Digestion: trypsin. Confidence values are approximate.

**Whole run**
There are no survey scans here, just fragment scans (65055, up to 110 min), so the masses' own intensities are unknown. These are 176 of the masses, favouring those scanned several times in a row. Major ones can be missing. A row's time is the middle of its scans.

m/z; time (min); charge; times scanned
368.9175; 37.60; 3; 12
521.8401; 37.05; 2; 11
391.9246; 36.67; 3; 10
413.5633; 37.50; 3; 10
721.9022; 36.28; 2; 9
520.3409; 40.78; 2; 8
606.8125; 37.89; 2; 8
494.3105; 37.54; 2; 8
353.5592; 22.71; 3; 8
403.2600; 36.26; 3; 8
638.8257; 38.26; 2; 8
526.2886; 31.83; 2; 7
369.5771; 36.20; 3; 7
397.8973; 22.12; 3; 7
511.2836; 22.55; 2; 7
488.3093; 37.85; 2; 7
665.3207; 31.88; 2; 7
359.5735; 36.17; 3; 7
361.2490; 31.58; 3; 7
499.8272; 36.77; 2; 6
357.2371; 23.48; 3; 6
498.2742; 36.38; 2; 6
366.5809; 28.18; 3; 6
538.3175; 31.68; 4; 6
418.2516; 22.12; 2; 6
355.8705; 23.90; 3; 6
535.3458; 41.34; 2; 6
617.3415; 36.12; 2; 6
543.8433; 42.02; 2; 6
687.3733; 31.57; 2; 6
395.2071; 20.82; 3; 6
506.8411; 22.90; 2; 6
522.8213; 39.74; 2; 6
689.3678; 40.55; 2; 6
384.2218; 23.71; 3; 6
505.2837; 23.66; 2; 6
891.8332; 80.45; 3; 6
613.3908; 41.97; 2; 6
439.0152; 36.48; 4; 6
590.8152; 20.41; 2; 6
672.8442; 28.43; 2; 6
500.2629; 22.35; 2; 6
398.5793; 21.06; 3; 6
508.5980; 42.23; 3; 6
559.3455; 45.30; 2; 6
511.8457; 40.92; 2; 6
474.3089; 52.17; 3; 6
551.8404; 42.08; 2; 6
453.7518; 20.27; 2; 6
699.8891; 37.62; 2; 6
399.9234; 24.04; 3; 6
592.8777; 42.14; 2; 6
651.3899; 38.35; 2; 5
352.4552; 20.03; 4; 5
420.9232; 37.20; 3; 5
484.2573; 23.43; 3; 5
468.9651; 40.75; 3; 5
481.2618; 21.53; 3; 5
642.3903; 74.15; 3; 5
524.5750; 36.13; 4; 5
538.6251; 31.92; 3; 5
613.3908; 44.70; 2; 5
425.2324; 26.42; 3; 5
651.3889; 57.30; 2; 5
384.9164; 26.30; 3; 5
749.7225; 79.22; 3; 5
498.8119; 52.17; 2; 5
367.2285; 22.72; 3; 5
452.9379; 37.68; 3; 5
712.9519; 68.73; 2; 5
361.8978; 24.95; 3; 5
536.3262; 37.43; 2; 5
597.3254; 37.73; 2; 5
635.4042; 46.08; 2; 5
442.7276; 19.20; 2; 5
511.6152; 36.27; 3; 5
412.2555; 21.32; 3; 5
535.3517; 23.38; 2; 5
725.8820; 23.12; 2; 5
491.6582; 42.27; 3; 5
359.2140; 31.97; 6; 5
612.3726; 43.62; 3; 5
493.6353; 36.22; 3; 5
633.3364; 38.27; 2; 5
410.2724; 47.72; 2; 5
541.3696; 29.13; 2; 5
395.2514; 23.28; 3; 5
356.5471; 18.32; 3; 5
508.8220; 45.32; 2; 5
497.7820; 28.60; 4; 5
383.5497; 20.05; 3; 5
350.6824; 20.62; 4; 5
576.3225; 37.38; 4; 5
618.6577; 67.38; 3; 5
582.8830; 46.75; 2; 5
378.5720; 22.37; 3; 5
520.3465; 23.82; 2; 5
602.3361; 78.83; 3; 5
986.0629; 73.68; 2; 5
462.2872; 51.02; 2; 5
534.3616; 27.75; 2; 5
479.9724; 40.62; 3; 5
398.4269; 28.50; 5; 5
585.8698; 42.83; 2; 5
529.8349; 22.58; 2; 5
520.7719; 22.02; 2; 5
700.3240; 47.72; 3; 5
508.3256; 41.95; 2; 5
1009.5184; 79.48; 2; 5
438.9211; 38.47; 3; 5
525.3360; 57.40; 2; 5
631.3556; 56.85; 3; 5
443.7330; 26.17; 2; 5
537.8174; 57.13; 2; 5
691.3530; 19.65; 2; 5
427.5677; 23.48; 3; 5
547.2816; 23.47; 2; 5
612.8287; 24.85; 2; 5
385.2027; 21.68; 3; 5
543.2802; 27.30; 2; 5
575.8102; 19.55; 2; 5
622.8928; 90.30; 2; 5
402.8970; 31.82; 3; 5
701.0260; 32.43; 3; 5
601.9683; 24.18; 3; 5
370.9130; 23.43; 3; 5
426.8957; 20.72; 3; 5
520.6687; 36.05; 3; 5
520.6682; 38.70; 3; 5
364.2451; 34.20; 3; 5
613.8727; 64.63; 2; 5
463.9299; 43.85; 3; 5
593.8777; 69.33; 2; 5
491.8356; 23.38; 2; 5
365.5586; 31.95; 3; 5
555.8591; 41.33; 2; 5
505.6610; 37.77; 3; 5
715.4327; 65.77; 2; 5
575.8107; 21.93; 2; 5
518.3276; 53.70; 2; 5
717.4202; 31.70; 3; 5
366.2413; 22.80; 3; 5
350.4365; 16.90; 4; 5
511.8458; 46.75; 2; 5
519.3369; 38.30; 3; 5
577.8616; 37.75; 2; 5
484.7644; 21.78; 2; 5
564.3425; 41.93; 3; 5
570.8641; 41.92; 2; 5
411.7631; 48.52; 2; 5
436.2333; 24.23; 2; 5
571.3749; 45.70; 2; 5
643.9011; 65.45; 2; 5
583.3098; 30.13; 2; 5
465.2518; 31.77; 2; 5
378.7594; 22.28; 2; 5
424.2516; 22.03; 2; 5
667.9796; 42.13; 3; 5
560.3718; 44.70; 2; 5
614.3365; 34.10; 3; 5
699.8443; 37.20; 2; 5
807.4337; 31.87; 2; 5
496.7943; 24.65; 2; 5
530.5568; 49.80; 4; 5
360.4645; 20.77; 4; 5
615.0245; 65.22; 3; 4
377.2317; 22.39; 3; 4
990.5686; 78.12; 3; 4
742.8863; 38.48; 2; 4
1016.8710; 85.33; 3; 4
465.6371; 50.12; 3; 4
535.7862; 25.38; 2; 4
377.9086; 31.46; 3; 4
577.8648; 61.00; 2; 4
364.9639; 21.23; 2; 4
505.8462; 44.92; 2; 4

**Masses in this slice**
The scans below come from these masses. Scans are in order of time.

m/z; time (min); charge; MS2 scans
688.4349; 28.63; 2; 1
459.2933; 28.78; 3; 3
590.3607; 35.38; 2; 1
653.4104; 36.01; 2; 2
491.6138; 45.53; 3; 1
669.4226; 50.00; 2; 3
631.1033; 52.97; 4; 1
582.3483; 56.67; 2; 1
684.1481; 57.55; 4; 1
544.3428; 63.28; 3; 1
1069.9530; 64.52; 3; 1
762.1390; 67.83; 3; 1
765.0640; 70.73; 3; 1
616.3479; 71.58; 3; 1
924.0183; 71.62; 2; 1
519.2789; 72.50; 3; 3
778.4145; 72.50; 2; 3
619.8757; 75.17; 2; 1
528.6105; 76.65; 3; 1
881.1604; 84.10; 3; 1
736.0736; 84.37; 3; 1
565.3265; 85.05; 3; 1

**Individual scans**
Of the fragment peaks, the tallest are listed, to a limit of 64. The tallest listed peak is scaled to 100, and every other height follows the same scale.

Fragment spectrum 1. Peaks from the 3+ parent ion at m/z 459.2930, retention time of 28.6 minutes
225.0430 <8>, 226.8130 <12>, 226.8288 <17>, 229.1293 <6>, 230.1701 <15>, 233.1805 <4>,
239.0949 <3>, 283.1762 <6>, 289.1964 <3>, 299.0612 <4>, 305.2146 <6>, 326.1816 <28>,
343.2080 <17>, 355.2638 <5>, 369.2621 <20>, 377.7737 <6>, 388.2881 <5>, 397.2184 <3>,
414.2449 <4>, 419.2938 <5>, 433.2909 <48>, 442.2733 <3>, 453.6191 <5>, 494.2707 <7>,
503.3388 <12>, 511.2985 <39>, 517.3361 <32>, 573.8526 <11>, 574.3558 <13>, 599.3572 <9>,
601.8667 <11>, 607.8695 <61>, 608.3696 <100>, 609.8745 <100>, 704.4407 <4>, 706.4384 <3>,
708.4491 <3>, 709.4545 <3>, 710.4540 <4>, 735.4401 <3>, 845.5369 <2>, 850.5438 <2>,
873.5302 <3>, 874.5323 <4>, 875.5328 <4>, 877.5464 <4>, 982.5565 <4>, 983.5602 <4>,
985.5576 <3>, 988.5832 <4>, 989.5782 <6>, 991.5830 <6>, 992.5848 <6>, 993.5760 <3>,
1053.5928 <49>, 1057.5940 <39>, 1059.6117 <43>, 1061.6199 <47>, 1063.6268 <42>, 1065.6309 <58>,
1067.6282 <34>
Potential peptides:
1. [+304.2071]-K[+304.2071]QPAPAR [98%]
Fragment assignments:
- y2-NH3, 229.13
- cleaved tag, 305.21
- y3-NH3, 326.18
- y3, 343.21
- b1++, 369.26
- y4-NH3, 397.22
- y4, 414.24
- b2++, 433.29
- precursor-NH3+++, 453.62
- y5-NH3, 494.27
- y5, 511.30
- b4++, 517.34

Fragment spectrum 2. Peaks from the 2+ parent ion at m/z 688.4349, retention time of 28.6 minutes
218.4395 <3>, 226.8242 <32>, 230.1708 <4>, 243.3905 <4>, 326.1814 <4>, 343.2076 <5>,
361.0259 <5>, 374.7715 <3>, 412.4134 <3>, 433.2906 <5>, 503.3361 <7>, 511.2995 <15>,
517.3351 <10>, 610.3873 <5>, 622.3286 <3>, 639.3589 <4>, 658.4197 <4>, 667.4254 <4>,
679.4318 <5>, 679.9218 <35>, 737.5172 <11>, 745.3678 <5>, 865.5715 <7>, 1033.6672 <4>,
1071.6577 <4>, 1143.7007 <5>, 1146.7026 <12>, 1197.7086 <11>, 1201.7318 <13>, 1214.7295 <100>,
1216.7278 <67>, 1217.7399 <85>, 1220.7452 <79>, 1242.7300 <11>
Same neutral mass as scan 1, at another charge and at about the same time. The peaks in common include scan 1's b4++, y3 and y5.
Potential peptides:
1. [+304.2071]-K[+304.2071]QPAPAR [98%]
Fragment assignments:
- y3-NH3, 326.18
- y3, 343.21
- y5, 511.30
- b4++, 517.34
- y6-NH3, 622.33
- y6, 639.36
- precursor-H2O++, 679.43
- precursor-NH3++, 679.92
- b1, 737.52
- b2, 865.57
- b4, 1033.67

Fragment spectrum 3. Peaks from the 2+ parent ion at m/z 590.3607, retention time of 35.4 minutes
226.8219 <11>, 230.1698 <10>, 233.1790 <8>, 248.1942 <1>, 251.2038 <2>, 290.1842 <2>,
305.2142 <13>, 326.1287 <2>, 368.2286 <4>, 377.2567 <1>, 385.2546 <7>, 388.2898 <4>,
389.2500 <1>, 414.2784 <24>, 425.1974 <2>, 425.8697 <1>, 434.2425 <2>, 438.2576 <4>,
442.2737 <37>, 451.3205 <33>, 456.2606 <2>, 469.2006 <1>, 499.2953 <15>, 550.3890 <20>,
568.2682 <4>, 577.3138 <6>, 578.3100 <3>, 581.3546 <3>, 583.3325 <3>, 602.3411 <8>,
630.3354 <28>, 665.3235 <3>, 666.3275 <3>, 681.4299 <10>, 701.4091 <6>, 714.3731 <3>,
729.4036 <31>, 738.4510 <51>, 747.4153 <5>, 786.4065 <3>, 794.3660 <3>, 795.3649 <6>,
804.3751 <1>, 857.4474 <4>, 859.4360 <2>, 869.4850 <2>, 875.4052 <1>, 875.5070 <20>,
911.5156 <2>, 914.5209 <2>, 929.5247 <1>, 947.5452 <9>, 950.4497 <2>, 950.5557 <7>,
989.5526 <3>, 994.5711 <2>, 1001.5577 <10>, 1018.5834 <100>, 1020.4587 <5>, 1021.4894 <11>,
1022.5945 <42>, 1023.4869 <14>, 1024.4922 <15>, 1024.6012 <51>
Potential peptides:
1. [+42.0106]-MVLLVMK[+304.2071] [45%]
2. [+42.0106]-MVLLMVK[+304.2071] [25%]
The order of two neighbouring residues is in doubt.
Fragment assignments (top candidate):
- cleaved tag, 305.21
- y4-NH3++, 389.25
- y1, 451.32
- b4, 499.30
- precursor-H2O++, 581.35
- y3, 681.43
- a6, 701.41
- b6, 729.40

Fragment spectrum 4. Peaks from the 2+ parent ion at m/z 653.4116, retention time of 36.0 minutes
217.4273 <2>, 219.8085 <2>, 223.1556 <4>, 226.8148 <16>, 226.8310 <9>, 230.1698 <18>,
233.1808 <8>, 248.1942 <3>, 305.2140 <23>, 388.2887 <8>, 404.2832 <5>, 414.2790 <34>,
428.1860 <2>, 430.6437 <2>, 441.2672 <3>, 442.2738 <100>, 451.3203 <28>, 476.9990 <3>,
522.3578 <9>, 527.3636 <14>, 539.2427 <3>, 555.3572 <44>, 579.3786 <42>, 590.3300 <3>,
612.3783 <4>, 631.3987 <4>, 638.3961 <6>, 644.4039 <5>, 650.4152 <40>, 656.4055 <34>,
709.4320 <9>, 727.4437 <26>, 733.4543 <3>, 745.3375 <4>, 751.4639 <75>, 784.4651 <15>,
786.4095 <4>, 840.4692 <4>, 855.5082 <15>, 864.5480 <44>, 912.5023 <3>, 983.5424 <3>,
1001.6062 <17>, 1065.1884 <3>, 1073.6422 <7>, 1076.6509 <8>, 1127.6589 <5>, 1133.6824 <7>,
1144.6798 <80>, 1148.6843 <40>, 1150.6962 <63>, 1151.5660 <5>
Potential peptides:
1. [+304.2071]-HITAGAK[+304.2071] [99%]
Fragment assignments:
- cleaved tag, 305.21
- a1, 414.28
- b1, 442.27
- y1, 451.32
- y2, 522.36
- a2, 527.36
- b2, 555.36
- y3, 579.38
- b3-H2O, 638.40
- precursor-H2O++, 644.40
- y4, 650.42
- b3, 656.41
- b4-H2O, 709.43
- b4, 727.44
- y5-H2O, 733.45
- y5, 751.46
- b5, 784.47
- b6, 855.51
- y6, 864.55

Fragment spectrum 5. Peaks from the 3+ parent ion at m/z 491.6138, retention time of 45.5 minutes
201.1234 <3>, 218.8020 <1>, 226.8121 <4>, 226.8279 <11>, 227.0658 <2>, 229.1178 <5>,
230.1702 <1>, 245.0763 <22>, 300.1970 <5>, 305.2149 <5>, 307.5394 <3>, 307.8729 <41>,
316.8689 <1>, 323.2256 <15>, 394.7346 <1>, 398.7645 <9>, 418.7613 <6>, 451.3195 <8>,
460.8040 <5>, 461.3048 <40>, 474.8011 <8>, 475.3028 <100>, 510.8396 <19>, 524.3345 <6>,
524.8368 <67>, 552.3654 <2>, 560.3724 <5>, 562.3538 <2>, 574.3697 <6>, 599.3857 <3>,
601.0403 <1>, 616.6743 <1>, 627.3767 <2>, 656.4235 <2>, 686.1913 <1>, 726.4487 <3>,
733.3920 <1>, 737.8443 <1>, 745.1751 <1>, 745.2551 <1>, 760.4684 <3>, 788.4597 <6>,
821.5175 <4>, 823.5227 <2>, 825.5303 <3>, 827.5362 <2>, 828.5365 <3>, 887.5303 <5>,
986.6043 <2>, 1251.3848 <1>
Potential peptides: unidentified

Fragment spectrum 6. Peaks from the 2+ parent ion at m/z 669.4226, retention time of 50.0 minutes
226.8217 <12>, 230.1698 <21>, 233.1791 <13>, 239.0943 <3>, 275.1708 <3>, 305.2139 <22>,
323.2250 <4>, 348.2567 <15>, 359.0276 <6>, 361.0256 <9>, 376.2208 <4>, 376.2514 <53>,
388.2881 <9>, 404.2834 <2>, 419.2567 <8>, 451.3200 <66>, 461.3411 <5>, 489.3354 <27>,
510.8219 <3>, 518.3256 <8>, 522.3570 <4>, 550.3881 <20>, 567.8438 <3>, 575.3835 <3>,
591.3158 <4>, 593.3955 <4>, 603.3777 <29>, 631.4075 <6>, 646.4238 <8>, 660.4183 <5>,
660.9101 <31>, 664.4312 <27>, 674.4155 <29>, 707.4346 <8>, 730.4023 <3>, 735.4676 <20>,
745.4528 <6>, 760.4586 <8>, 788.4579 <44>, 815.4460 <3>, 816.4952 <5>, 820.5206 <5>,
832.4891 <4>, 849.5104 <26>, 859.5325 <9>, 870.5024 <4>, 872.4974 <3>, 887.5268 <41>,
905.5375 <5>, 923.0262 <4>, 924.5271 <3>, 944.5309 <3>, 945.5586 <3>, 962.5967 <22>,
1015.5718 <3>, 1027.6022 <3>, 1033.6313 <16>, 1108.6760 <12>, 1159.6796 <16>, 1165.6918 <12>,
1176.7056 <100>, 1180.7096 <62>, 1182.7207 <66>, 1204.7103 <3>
Potential peptides:
1. [+304.2071]-NVINAAK[+304.2071] [99%]
Fragment assignments:
- cleaved tag, 305.21
- b1, 419.26
- y1, 451.32
- b2, 518.33
- y2, 522.36
- y3-H2O, 575.38
- y3, 593.40
- b3, 631.41
- precursor-H2O++, 660.42
- precursor-NH3++, 660.91
- y4, 707.43
- b4, 745.45
- b5, 816.50
- y5, 820.52
- a6, 859.53
- b6-NH3, 870.50
- b6, 887.53

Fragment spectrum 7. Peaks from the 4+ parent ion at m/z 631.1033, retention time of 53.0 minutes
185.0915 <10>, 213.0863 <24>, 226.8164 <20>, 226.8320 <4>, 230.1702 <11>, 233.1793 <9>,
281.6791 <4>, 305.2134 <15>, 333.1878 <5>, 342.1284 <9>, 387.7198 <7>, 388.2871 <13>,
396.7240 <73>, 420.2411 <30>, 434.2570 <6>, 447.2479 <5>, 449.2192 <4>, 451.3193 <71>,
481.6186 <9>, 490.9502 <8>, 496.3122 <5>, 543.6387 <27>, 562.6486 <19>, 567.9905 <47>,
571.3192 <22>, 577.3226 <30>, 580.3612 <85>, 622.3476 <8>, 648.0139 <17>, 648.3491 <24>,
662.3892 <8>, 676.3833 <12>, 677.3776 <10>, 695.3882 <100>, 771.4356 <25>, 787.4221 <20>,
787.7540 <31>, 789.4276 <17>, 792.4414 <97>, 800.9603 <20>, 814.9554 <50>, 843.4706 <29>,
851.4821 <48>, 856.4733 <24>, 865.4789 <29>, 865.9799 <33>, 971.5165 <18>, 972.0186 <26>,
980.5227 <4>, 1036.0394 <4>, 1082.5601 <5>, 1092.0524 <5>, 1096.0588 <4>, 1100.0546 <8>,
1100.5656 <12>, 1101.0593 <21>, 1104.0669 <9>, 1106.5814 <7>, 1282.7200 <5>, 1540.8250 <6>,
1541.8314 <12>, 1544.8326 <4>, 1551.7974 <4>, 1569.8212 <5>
Potential peptides:
1. [+304.2071]-DK[+304.2071]RPFSMASTPDEK[+304.2071] [99%]
Fragment assignments:
- int PD-CO, 185.09
- int PD, 213.09
- y2-H2O++, 281.68
- cleaved tag, 305.21
- int PDE, 342.13
- y4-H2O++, 387.72
- y4++, 396.72
- b1, 420.24
- y5++, 447.25
- y1, 451.32
- b7+++, 490.95
- b3-NH3++, 496.31
- b9+++, 543.64
- b10+++, 577.32
- y2, 580.36
- b12+++, 648.01
- b12+++ isotope, 648.35
- y3-H2O, 677.38
- y3, 695.39
- b8++, 771.44
- y4, 792.44
- b9++, 814.96
- b10-H2O++, 856.47
- b10++, 865.48
- b10++ isotope, 865.98
- b12++, 971.52
- b12++ isotope, 972.02
- y6, 980.52
- b13++, 1036.04

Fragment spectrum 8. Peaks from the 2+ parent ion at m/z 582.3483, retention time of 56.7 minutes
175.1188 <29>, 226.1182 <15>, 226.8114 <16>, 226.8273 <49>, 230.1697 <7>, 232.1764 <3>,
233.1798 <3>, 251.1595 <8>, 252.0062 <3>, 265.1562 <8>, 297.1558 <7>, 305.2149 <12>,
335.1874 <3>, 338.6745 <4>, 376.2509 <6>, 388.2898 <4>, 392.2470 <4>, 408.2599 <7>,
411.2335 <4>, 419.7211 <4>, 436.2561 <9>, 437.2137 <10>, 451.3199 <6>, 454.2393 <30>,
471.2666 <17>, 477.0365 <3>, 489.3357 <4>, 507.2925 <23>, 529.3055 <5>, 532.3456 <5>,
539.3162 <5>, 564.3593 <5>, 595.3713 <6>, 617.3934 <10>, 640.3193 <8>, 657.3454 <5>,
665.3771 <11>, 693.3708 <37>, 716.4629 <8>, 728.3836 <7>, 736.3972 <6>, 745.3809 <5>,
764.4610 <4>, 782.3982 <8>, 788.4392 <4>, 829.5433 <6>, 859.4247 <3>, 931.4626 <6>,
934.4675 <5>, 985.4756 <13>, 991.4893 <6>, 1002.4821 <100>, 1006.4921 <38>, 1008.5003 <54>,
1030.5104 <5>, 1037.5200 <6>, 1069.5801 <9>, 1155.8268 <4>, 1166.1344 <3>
Potential peptides:
1. [+304.2071]-AIQVLC[+57.0215]R [90%]
Fragment assignments:
- y1, 175.12
- cleaved tag, 305.21
- b1, 376.25
- b2, 489.34
- b3, 617.39
- b4, 716.46
- y6, 788.44
- b5, 829.54
Probably mixed in: [+304.2071]-MAWPQAR [z=2] - y4 471.27, b2 507.29, y5 657.35, b3 693.37, y6 728.38

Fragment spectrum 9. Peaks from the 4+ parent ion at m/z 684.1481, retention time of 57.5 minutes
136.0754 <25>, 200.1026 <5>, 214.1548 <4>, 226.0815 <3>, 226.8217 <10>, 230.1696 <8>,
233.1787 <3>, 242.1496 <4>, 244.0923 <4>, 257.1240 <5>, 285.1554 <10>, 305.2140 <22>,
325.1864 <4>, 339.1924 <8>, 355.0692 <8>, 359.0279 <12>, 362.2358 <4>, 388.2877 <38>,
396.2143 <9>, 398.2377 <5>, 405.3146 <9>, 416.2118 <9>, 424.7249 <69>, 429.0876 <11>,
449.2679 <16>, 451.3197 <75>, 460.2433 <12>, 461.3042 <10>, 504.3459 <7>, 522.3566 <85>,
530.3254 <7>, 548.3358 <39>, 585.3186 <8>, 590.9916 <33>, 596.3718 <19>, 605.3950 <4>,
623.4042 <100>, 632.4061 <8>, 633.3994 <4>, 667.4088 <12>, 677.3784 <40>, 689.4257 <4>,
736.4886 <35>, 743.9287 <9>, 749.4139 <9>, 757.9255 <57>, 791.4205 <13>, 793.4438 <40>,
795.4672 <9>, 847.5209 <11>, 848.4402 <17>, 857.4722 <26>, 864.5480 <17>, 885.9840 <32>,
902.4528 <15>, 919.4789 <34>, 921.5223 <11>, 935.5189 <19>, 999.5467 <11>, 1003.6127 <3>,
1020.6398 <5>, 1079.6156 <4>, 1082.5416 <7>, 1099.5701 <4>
Potential peptides:
1. [+304.2071]-GSVENGAYK[+304.2071]AQGVQLTAK[+304.2071] [99%]
Fragment assignments:
- imm Y, 136.08
- int AQ, 200.10
- int QL-CO, 214.15
- int EN-H2O, 226.08
- int QL, 242.15
- int EN, 244.09
- int AQG, 257.12
- int QGV, 285.16
- cleaved tag, 305.21
- b1, 362.24
- int GVQL, 398.24
- b2, 449.27
- y1, 451.32
- y2-H2O, 504.35
- y2, 522.36
- b3-H2O, 530.33
- b3, 548.34
- int YK[+304.2071], 596.37
- y3-H2O, 605.40
- y3, 623.40
- int K[+304.2071]AQ, 632.41
- int AYK[+304.2071], 667.41
- b4, 677.38
- int K[+304.2071]AQG, 689.43
- y4, 736.49
- b9-NH3++, 749.41
- b9++, 757.93
- b5, 791.42
- b10++, 793.44
- int YK[+304.2071]AQ, 795.47
- y5-NH3, 847.52
- b6, 848.44
- b11++, 857.47
- y5, 864.55
- b12++, 885.98
- b7-NH3, 902.45
- b7, 919.48
- b13++, 935.52
- b14++, 999.55
- y7-NH3, 1003.61
- y7, 1020.64
- b8, 1082.54

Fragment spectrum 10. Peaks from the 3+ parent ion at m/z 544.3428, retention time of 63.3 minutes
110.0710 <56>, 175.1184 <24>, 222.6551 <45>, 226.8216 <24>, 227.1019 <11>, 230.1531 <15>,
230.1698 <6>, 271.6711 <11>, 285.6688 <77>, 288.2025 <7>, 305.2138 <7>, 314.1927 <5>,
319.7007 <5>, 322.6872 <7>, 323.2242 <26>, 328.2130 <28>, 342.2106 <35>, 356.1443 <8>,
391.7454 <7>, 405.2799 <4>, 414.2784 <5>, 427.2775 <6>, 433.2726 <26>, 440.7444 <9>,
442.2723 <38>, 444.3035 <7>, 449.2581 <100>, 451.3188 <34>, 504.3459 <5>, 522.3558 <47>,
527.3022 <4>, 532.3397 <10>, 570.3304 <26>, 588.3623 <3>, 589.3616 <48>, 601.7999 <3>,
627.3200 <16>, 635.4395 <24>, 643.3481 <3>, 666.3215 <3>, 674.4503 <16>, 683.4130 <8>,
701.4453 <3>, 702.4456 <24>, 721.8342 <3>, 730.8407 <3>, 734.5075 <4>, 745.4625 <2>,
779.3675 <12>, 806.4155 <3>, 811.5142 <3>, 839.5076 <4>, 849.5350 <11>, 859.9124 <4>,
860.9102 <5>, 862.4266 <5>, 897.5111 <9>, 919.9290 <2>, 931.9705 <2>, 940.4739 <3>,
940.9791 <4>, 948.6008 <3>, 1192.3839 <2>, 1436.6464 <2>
Potential peptides:
1. [+304.2071]-HQIVDVLAK[+304.2071] [99%]
Fragment assignments:
- imm H, 110.07
- b2++, 285.67
- cleaved tag, 305.21
- b3++, 342.21
- b4++, 391.75
- a1, 414.28
- b5-NH3++, 440.74
- b1, 442.27
- b5++, 449.26
- y1, 451.32
- y2-H2O, 504.35
- y2, 522.36
- b2, 570.33
- y3, 635.44
- b3, 683.41
- y4, 734.51
- y5, 849.54
- b5, 897.51
- y6, 948.60

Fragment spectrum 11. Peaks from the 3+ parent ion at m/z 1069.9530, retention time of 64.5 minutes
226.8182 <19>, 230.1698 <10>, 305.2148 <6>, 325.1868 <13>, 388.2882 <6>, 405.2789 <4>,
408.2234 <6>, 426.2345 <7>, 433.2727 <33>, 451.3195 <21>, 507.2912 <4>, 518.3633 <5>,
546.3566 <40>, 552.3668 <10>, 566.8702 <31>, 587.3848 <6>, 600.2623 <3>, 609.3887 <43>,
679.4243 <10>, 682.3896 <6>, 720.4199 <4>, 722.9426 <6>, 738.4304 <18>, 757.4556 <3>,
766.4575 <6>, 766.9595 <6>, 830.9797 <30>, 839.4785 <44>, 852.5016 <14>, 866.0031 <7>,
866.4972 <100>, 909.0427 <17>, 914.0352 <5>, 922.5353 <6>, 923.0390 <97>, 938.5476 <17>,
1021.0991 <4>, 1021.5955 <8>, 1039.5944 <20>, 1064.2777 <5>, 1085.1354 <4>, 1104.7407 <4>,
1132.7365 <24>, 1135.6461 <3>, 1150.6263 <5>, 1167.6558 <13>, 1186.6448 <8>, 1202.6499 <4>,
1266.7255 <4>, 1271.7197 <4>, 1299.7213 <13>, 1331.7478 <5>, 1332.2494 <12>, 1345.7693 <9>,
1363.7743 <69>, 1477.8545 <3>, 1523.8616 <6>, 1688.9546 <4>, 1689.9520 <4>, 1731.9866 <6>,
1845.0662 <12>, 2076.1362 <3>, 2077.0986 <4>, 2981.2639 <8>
Potential peptides:
1. [+304.2071]-QLPGK[+304.2071]PQSSEAIPVQTVTEGTK[+304.2071] [99%]
Fragment assignments:
- cleaved tag, 305.21
- int PVQ, 325.19
- a1, 405.28
- int PVQT, 426.23
- b1, 433.27
- y1, 451.32
- a2, 518.36
- b2, 546.36
- y2, 552.37
- b5++, 566.87
- int PGK[+304.2071], 587.38
- int PQSSEA, 600.26
- y3, 609.39
- b7++, 679.42
- y10++, 682.39
- y4-H2O, 720.42
- b8++, 722.94
- y4, 738.43
- b9-H2O++, 757.46
- b9++, 766.46
- b9++ isotope, 766.96
- b10++, 830.98
- y5, 839.48
- b11++, 866.50
- b12-H2O++, 914.04
- b12++, 923.04
- y6, 938.55
- b14++, 1021.10
- b14++ isotope, 1021.60
- y7, 1039.59
- precursor-NH3+++, 1064.28
- b15++, 1085.14
- a5, 1104.74
- b5, 1132.74
- b16++, 1135.65
- y8-NH3, 1150.63
- y8, 1167.66
- y9, 1266.73
- y20++, 1331.75
- y20++ isotope, 1332.25
- y10-H2O, 1345.77
- y10, 1363.77
- b11, 1731.99
- b12, 1845.07

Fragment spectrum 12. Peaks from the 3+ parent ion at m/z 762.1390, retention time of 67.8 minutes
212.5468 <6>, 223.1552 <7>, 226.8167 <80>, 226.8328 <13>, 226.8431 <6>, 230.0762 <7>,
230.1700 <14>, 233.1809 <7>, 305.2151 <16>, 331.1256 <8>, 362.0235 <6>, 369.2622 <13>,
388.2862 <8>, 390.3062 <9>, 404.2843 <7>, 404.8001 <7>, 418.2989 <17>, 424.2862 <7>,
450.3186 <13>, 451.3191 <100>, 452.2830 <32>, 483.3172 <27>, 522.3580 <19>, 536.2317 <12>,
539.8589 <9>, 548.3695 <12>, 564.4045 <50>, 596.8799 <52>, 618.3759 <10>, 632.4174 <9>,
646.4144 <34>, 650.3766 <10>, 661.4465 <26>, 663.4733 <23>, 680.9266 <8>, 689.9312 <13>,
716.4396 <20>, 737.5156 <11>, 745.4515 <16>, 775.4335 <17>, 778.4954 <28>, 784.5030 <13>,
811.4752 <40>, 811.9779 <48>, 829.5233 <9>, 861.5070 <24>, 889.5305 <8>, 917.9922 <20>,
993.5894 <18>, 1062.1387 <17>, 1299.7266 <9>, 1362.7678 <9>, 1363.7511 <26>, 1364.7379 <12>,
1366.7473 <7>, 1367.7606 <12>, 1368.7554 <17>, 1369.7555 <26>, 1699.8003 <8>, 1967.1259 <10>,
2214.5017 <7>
Potential peptides:
1. [+304.2071]-K[+304.2071]VELNVSQDVIK[+304.2071] [99%]
Fragment assignments:
- cleaved tag, 305.22
- int SQD, 331.13
- b1++, 369.26
- y1, 451.32
- b3++, 483.32
- b4++, 539.86
- y2, 564.40
- b5++, 596.88
- b6++, 646.41
- y3, 663.47
- b7-H2O++, 680.93
- b7++, 689.93
- b1, 737.52
- b8-NH3++, 745.45
- y4, 778.50
- b9++, 811.48
- b9++ isotope, 811.98
- y5-NH3, 889.53
- y6, 993.59

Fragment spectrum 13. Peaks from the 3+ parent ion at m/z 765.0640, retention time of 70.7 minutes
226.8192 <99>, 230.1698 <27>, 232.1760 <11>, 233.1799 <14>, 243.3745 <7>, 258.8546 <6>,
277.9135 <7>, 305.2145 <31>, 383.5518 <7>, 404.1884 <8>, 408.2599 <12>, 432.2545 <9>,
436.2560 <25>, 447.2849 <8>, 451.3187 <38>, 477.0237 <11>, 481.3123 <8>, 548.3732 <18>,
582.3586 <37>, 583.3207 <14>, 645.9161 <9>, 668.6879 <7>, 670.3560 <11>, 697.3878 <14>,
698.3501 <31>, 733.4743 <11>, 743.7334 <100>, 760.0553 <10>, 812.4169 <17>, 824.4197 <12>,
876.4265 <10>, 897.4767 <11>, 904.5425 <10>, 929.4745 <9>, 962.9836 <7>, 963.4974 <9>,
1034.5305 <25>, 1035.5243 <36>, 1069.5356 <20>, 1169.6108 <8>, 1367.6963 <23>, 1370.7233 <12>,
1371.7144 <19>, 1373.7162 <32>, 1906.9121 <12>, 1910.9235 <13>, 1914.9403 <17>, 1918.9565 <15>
Potential peptides:
1. [+304.2071]-MFDM[+15.9949]GFK[+304.2071]DDMK[+304.2071] [99%]
Fragment assignments:
- cleaved tag, 305.21
- a1, 408.26
- b1, 436.26
- y1, 451.32
- y2, 582.36
- b2, 583.32
- a3, 670.36
- y3, 697.39
- b3, 698.35
- precursor-CH4SO+++, 743.73
- y4, 812.42
- y10-CH4SO++, 897.48
- y10++, 929.47

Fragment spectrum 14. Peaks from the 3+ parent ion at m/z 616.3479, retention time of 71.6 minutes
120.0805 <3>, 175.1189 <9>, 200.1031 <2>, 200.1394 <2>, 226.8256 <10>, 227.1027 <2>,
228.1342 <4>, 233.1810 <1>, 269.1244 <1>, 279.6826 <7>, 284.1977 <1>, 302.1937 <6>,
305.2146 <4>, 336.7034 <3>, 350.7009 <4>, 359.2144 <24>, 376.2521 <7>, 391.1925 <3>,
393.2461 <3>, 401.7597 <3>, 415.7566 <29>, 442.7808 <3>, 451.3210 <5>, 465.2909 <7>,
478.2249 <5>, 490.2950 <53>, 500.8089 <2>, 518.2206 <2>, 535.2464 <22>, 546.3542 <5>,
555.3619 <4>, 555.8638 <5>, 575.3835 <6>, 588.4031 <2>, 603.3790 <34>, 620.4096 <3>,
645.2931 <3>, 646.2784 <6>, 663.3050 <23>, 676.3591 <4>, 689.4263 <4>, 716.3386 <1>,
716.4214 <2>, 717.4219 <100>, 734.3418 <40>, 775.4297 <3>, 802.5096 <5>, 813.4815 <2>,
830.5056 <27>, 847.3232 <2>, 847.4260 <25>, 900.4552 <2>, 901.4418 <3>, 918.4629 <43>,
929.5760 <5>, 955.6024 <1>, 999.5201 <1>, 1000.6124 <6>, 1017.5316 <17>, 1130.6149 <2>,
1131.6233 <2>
Potential peptides:
1. [+304.2071]-ANINIVAIAQGSSER [99%]
Fragment assignments:
- y1, 175.12
- int AQ, 200.10
- int NI-CO, 200.14
- int NI, 228.13
- int IVA, 284.20
- cleaved tag, 305.21
- b1, 376.25
- y3, 391.19
- y4, 478.22
- b2, 490.30
- y5-NH3, 518.22
- y5, 535.25
- a3, 575.38
- b3, 603.38
- y6-H2O, 645.29
- y6-NH3, 646.28
- y6, 663.31
- a4, 689.43
- y7-H2O, 716.34
- b4, 717.42
- y7, 734.34
- a5, 802.51
- b5-NH3, 813.48
- b5, 830.51
- y8, 847.43
- y9-H2O, 900.46
- y9-NH3, 901.44
- y9, 918.46
- b6, 929.58
- y10-H2O, 999.52
- b7, 1000.61
- y10, 1017.53
- y11, 1130.61
- y11 isotope, 1131.62

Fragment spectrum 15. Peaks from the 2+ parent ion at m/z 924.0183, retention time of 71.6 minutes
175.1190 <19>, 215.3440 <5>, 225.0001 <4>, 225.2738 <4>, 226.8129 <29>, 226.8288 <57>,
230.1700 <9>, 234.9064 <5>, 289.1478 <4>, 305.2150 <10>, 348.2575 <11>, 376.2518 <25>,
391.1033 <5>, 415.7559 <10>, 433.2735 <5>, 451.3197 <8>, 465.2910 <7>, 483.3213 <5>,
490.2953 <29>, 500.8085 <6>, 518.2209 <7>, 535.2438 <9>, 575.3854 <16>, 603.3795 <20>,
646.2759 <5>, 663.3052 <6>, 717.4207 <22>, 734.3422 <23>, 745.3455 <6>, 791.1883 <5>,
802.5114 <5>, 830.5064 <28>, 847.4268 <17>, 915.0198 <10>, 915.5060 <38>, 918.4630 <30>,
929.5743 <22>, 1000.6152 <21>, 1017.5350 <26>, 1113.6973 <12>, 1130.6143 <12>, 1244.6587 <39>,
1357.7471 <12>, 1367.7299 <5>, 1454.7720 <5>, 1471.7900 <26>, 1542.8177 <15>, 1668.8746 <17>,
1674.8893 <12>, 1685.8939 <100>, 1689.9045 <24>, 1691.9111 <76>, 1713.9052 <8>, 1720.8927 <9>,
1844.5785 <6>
The same neutral mass as scan 14, at another charge and at about the same time. The peaks in common include that scan's y1, y5, y6, y7, y8, y9, y10 and y11.
Potential peptides:
1. [+304.2071]-ANINIVAIAQGSSER [99%]
Fragment assignments:
- y1, 175.12
- cleaved tag, 305.22
- a1, 348.26
- b1, 376.25
- b2, 490.30
- y5-NH3, 518.22
- y5, 535.24
- a3, 575.39
- b3, 603.38
- y6-NH3, 646.28
- y6, 663.31
- b4, 717.42
- y7, 734.34
- a5, 802.51
- b5, 830.51
- y8, 847.43
- precursor-H2O++, 915.02
- precursor-NH3++, 915.51
- y9, 918.46
- b6, 929.57
- b7, 1000.62
- y10, 1017.54
- b8, 1113.70
- y11, 1130.61
- y12, 1244.66
- y13, 1357.75
- y14-NH3, 1454.77
- y14, 1471.79

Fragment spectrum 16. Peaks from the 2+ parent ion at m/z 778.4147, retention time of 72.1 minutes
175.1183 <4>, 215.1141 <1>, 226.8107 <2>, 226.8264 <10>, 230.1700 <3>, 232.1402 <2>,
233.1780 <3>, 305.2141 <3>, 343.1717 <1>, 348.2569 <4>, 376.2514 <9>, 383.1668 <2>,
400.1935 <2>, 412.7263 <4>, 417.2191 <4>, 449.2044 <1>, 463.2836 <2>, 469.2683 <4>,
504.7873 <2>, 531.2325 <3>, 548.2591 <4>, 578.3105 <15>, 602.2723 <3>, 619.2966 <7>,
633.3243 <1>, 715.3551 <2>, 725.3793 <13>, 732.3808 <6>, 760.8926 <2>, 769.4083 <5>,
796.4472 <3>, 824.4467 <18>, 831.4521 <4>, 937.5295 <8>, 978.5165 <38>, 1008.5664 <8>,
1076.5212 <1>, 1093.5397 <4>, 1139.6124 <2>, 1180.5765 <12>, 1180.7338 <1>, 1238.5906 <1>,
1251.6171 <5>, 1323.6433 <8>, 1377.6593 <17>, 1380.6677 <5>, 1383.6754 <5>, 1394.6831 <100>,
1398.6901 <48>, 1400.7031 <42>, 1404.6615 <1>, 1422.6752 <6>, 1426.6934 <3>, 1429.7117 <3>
Potential peptides:
1. [+304.2071]-ASDFVLAMGQGR [99%]
Fragment assignments:
- y1, 175.12
- y2-NH3, 215.11
- y2, 232.14
- cleaved tag, 305.21
- y3-NH3, 343.17
- a1, 348.26
- b1, 376.25
- y4-NH3, 400.19
- y4, 417.22
- int SDFV, 449.20
- b2, 463.28
- y5-NH3, 531.23
- y5, 548.26
- b3, 578.31
- y6-NH3, 602.27
- y6, 619.30
- y7-NH3, 715.36
- b4, 725.38
- y7, 732.38
- precursor-H2O++, 769.41
- a5, 796.45
- b5, 824.45
- y8, 831.45
- b6, 937.53
- y9, 978.52
- b7, 1008.57
- y10-NH3, 1076.52
- y10, 1093.54
- b8, 1139.61
- y11, 1180.58

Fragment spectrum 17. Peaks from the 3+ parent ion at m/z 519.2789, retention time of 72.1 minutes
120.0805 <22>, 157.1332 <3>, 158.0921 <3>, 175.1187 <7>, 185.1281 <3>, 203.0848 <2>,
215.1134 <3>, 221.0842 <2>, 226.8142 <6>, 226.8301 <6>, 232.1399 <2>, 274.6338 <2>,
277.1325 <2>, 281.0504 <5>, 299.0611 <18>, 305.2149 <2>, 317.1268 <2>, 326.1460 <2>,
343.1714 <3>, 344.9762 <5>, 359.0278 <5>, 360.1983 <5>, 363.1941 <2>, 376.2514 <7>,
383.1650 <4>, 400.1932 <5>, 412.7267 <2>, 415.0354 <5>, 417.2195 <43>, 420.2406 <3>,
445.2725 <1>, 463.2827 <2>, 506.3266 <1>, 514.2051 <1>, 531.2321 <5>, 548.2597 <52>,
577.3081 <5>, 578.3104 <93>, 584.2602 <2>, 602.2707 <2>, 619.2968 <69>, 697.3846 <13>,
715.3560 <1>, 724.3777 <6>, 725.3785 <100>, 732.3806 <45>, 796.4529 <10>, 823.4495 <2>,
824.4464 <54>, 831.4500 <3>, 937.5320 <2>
Same neutral mass as scan 16, in a different charge state and at about the same time. The peaks in common include that scan's b6, y1, y2, y4, y5, y6, y7 and y8.
Potential peptides:
1. [+304.2071]-ASDFVLAMGQGR [99%]
Fragment assignments:
- imm F, 120.08
- int LA-CO, 157.13
- y1-NH3, 158.09
- y1, 175.12
- int LA, 185.13
- int AM, 203.08
- y2-NH3, 215.11
- y2, 232.14
- y5++, 274.63
- cleaved tag, 305.21
- int MGQ, 317.13
- y3-NH3, 343.17
- y3, 360.20
- b1, 376.25
- y4-NH3, 400.19
- y4, 417.22
- b2-H2O, 445.27
- b2, 463.28
- y5-NH3, 531.23
- y5, 548.26
- b3, 578.31
- y6-NH3, 602.27
- y6, 619.30
- a4, 697.38
- y7-NH3, 715.36
- b4, 725.38
- y7, 732.38
- a5, 796.45
- b5, 824.45
- y8, 831.45
- b6, 937.53

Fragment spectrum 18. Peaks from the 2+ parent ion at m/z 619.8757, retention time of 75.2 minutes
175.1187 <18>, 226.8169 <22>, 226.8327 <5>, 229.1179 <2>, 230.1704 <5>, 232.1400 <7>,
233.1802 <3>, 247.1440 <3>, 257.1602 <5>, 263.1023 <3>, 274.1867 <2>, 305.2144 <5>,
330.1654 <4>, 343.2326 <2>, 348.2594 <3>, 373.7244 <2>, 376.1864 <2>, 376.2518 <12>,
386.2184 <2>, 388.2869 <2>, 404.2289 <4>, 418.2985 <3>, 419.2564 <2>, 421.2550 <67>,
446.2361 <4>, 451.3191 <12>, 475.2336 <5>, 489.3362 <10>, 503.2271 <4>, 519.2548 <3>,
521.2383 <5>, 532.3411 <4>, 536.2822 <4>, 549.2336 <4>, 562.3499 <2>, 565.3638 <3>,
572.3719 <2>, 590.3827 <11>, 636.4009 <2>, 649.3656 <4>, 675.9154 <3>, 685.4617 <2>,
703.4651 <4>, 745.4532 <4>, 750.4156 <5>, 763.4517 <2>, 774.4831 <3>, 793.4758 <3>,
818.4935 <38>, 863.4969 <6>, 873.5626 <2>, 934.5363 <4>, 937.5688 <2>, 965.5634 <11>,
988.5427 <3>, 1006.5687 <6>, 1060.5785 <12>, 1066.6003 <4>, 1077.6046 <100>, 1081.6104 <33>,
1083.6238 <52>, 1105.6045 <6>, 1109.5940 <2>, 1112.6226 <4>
Potential peptides:
1. [+304.2071]-AITIDFVR [99%]
Fragment assignments:
- y1, 175.12
- y2-NH3, 257.16
- y2, 274.19
- cleaved tag, 305.21
- int TID, 330.17
- a1, 348.26
- int IDF, 376.19
- b1, 376.25
- y3-NH3, 404.23
- y3, 421.26
- b2, 489.34
- y4-NH3, 519.25
- y4, 536.28
- b3-H2O, 572.37
- b3, 590.38
- y5, 649.37
- b4-H2O, 685.46
- b4, 703.47
- y6, 750.42
- b5, 818.49
- y7, 863.50
- a6, 937.57
- b6, 965.56

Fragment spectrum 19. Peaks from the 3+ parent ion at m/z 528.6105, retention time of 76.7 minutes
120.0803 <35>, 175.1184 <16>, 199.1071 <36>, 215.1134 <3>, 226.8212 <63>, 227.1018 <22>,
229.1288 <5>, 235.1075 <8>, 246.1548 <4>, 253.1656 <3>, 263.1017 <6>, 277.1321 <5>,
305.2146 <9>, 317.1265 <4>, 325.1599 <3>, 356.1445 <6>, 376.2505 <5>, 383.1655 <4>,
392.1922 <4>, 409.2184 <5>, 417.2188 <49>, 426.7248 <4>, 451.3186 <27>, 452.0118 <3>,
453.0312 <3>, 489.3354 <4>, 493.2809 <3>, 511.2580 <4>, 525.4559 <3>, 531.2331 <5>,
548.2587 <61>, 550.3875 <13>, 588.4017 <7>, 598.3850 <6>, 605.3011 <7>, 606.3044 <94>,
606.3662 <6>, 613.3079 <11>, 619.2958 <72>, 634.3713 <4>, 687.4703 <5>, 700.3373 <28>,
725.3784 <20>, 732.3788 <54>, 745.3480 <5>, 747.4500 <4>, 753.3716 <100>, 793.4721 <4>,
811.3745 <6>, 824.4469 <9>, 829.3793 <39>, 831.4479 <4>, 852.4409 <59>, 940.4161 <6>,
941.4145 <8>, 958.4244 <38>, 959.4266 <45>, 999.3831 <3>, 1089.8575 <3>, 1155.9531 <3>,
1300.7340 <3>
Relative to scan 17, the neutral mass is about 27.99 Da heavier. Recurring here: scan 17's b1, y1, y4, y5, y6, y7 and y8. Shifted by that mass: that scan's b3 to 606.30, b4 to 753.37, b5 to 852.44.
Potential peptides:
1. [+304.2071]-AS[+27.9949]DFVLAMGQGR [90%]
Fragment assignments:
- imm F, 120.08
- y1, 175.12
- y2-NH3, 215.11
- int DF-CO, 235.11
- int DF, 263.10
- cleaved tag, 305.21
- int MGQ, 317.13
- b1, 376.25
- y4, 417.22
- y5-NH3, 531.23
- y5, 548.26
- b3, 606.30
- y6, 619.30
- a4, 725.38
- y7, 732.38
- b4, 753.37
- a5, 824.45
- y8, 831.45
- b5, 852.44

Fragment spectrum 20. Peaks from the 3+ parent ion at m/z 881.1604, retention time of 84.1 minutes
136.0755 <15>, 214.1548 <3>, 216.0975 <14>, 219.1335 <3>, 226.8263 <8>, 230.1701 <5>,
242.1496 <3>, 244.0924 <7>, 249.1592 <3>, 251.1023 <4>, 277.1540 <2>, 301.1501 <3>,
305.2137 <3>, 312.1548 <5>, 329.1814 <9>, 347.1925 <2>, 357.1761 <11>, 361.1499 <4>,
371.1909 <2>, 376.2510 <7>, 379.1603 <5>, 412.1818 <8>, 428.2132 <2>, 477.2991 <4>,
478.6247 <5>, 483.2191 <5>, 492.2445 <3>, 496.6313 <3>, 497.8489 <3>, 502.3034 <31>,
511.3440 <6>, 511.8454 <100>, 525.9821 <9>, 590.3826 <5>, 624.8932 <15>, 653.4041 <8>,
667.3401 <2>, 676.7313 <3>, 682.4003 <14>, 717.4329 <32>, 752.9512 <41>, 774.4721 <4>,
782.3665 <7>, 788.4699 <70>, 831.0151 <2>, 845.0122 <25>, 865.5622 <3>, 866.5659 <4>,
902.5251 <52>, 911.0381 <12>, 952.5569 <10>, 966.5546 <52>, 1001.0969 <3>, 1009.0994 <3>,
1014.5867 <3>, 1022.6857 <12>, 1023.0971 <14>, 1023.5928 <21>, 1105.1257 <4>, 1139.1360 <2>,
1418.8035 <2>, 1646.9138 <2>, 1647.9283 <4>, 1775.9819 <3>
Potential peptides:
1. [+304.2071]-ATLK[+304.2071]PEGQAALDQLYSQLS [99%]
Fragment assignments:
- imm Y, 136.08
- int QL-CO, 214.15
- int SQ, 216.10
- y2, 219.13
- int QL, 242.15
- int DQ, 244.09
- int LY-CO, 249.16
- int YS, 251.10
- int LY, 277.15
- cleaved tag, 305.21
- y3-H2O, 329.18
- y3, 347.19
- int LDQ, 357.18
- int YSQ-H2O, 361.15
- int AALD, 371.19
- b1, 376.25
- int YSQ, 379.16
- int PEGQ, 412.18
- int ALDQ, 428.21
- b2, 477.30
- int PEGQA, 483.22
- int QLYS, 492.24
- b4++, 511.85
- b3, 590.38
- b6++, 624.89
- b7++, 653.40
- b8++, 717.43
- b9++, 752.95
- b10++, 788.47
- b11++, 845.01
- b12++, 902.53
- b13++, 966.55
- b14-NH3++, 1014.59
- b4, 1022.69
- b14++, 1023.10
- b14++ isotope, 1023.59
- b16-H2O++, 1139.14

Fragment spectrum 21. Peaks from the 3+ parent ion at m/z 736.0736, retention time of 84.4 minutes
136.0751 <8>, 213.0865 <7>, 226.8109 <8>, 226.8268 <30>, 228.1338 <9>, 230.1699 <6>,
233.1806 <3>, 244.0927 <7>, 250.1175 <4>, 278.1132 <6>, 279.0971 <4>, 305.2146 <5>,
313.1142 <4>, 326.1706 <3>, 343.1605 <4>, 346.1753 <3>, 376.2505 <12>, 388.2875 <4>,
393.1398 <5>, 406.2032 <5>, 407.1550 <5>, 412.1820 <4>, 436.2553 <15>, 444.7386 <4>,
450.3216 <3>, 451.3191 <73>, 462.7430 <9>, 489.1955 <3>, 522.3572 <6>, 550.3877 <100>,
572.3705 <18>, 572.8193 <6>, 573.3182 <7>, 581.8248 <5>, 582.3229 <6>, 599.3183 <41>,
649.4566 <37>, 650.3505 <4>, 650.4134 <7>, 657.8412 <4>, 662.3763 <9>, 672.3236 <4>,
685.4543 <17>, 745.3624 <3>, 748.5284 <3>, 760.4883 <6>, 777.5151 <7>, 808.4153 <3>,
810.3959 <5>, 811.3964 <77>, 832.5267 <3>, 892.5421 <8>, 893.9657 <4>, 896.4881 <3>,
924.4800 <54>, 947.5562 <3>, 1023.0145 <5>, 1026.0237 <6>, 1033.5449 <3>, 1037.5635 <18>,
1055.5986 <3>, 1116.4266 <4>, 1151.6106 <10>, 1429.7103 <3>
Potential peptides:
1. [+304.2071]-MYPDILNYDQVVK[+304.2071] [99%]
Fragment assignments:
- imm Y, 136.08
- int PD, 213.09
- int LN, 228.13
- int DQ, 244.09
- int NY-CO, 250.12
- int NY, 278.11
- int YD, 279.10
- cleaved tag, 305.21
- int PDI, 326.17
- int DQV, 343.16
- int NYD, 393.14
- int YDQ, 407.16
- b1, 436.26
- y1, 451.32
- y2, 550.39
- b2, 599.32
- y3, 649.46
- y4-NH3, 760.49
- y4, 777.52
- b4, 811.40
- y5, 892.54
- a5, 896.49
- b5, 924.48
- b6, 1037.56
- y6, 1055.60
- b7, 1151.61
- b9, 1429.71

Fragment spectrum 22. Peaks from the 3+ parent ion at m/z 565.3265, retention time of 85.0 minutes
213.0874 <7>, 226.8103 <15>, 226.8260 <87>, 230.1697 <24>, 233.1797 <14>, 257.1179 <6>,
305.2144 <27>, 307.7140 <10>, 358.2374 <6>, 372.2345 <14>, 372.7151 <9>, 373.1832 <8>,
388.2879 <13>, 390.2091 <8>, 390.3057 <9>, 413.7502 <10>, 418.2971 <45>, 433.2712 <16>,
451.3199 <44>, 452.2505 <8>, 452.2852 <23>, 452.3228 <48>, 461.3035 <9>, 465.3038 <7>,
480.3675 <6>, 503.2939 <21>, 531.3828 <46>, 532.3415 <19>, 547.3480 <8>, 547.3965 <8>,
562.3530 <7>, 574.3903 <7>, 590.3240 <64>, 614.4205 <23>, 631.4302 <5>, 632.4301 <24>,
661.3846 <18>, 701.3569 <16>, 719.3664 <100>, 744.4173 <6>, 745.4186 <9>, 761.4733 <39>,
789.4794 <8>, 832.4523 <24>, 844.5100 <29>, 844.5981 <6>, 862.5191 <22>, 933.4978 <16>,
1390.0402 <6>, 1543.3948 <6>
Potential peptides:
1. [+304.2071]-LLTETIESLNTR [99%]
Fragment assignments:
- cleaved tag, 305.21
- y3-NH3, 373.18
- y3, 390.21
- a1, 390.31
- b1, 418.30
- y4, 503.29
- b2, 531.38
- y5, 590.32
- b3-H2O, 614.42
- b3, 632.43
- y6-H2O, 701.36
- y6, 719.37
- b4, 761.47
- y7, 832.45
- b5-H2O, 844.51
- b5, 862.52
- y8, 933.50

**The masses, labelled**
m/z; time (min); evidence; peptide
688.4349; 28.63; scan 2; [+304.2071]-K[+304.2071]QPAPAR
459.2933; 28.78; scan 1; [+304.2071]-K[+304.2071]QPAPAR
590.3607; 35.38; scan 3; [+42.0106]-MVLLVMK[+304.2071] (only a guess)
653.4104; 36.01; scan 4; [+304.2071]-HITAGAK[+304.2071]
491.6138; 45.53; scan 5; unknown
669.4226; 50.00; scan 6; [+304.2071]-NVINAAK[+304.2071]
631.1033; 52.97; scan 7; [+304.2071]-DK[+304.2071]RPFSMASTPDEK[+304.2071]
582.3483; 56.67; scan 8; [+304.2071]-AIQVLC[+57.0215]R
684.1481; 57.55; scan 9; [+304.2071]-GSVENGAYK[+304.2071]AQGVQLTAK[+304.2071]
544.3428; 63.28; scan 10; [+304.2071]-HQIVDVLAK[+304.2071]
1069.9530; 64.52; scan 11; [+304.2071]-QLPGK[+304.2071]PQSSEAIPVQTVTEGTK[+304.2071]
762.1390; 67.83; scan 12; [+304.2071]-K[+304.2071]VELNVSQDVIK[+304.2071]
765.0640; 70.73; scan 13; [+304.2071]-MFDM[+15.9949]GFK[+304.2071]DDMK[+304.2071]
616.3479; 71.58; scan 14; [+304.2071]-ANINIVAIAQGSSER
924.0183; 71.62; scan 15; [+304.2071]-ANINIVAIAQGSSER
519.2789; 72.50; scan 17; [+304.2071]-ASDFVLAMGQGR
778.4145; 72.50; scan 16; [+304.2071]-ASDFVLAMGQGR
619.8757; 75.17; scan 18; [+304.2071]-AITIDFVR
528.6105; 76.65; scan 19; [+304.2071]-AS[+27.9949]DFVLAMGQGR
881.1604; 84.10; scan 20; [+304.2071]-ATLK[+304.2071]PEGQAALDQLYSQLS
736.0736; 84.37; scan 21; [+304.2071]-MYPDILNYDQVVK[+304.2071]
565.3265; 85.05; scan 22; [+304.2071]-LLTETIESLNTR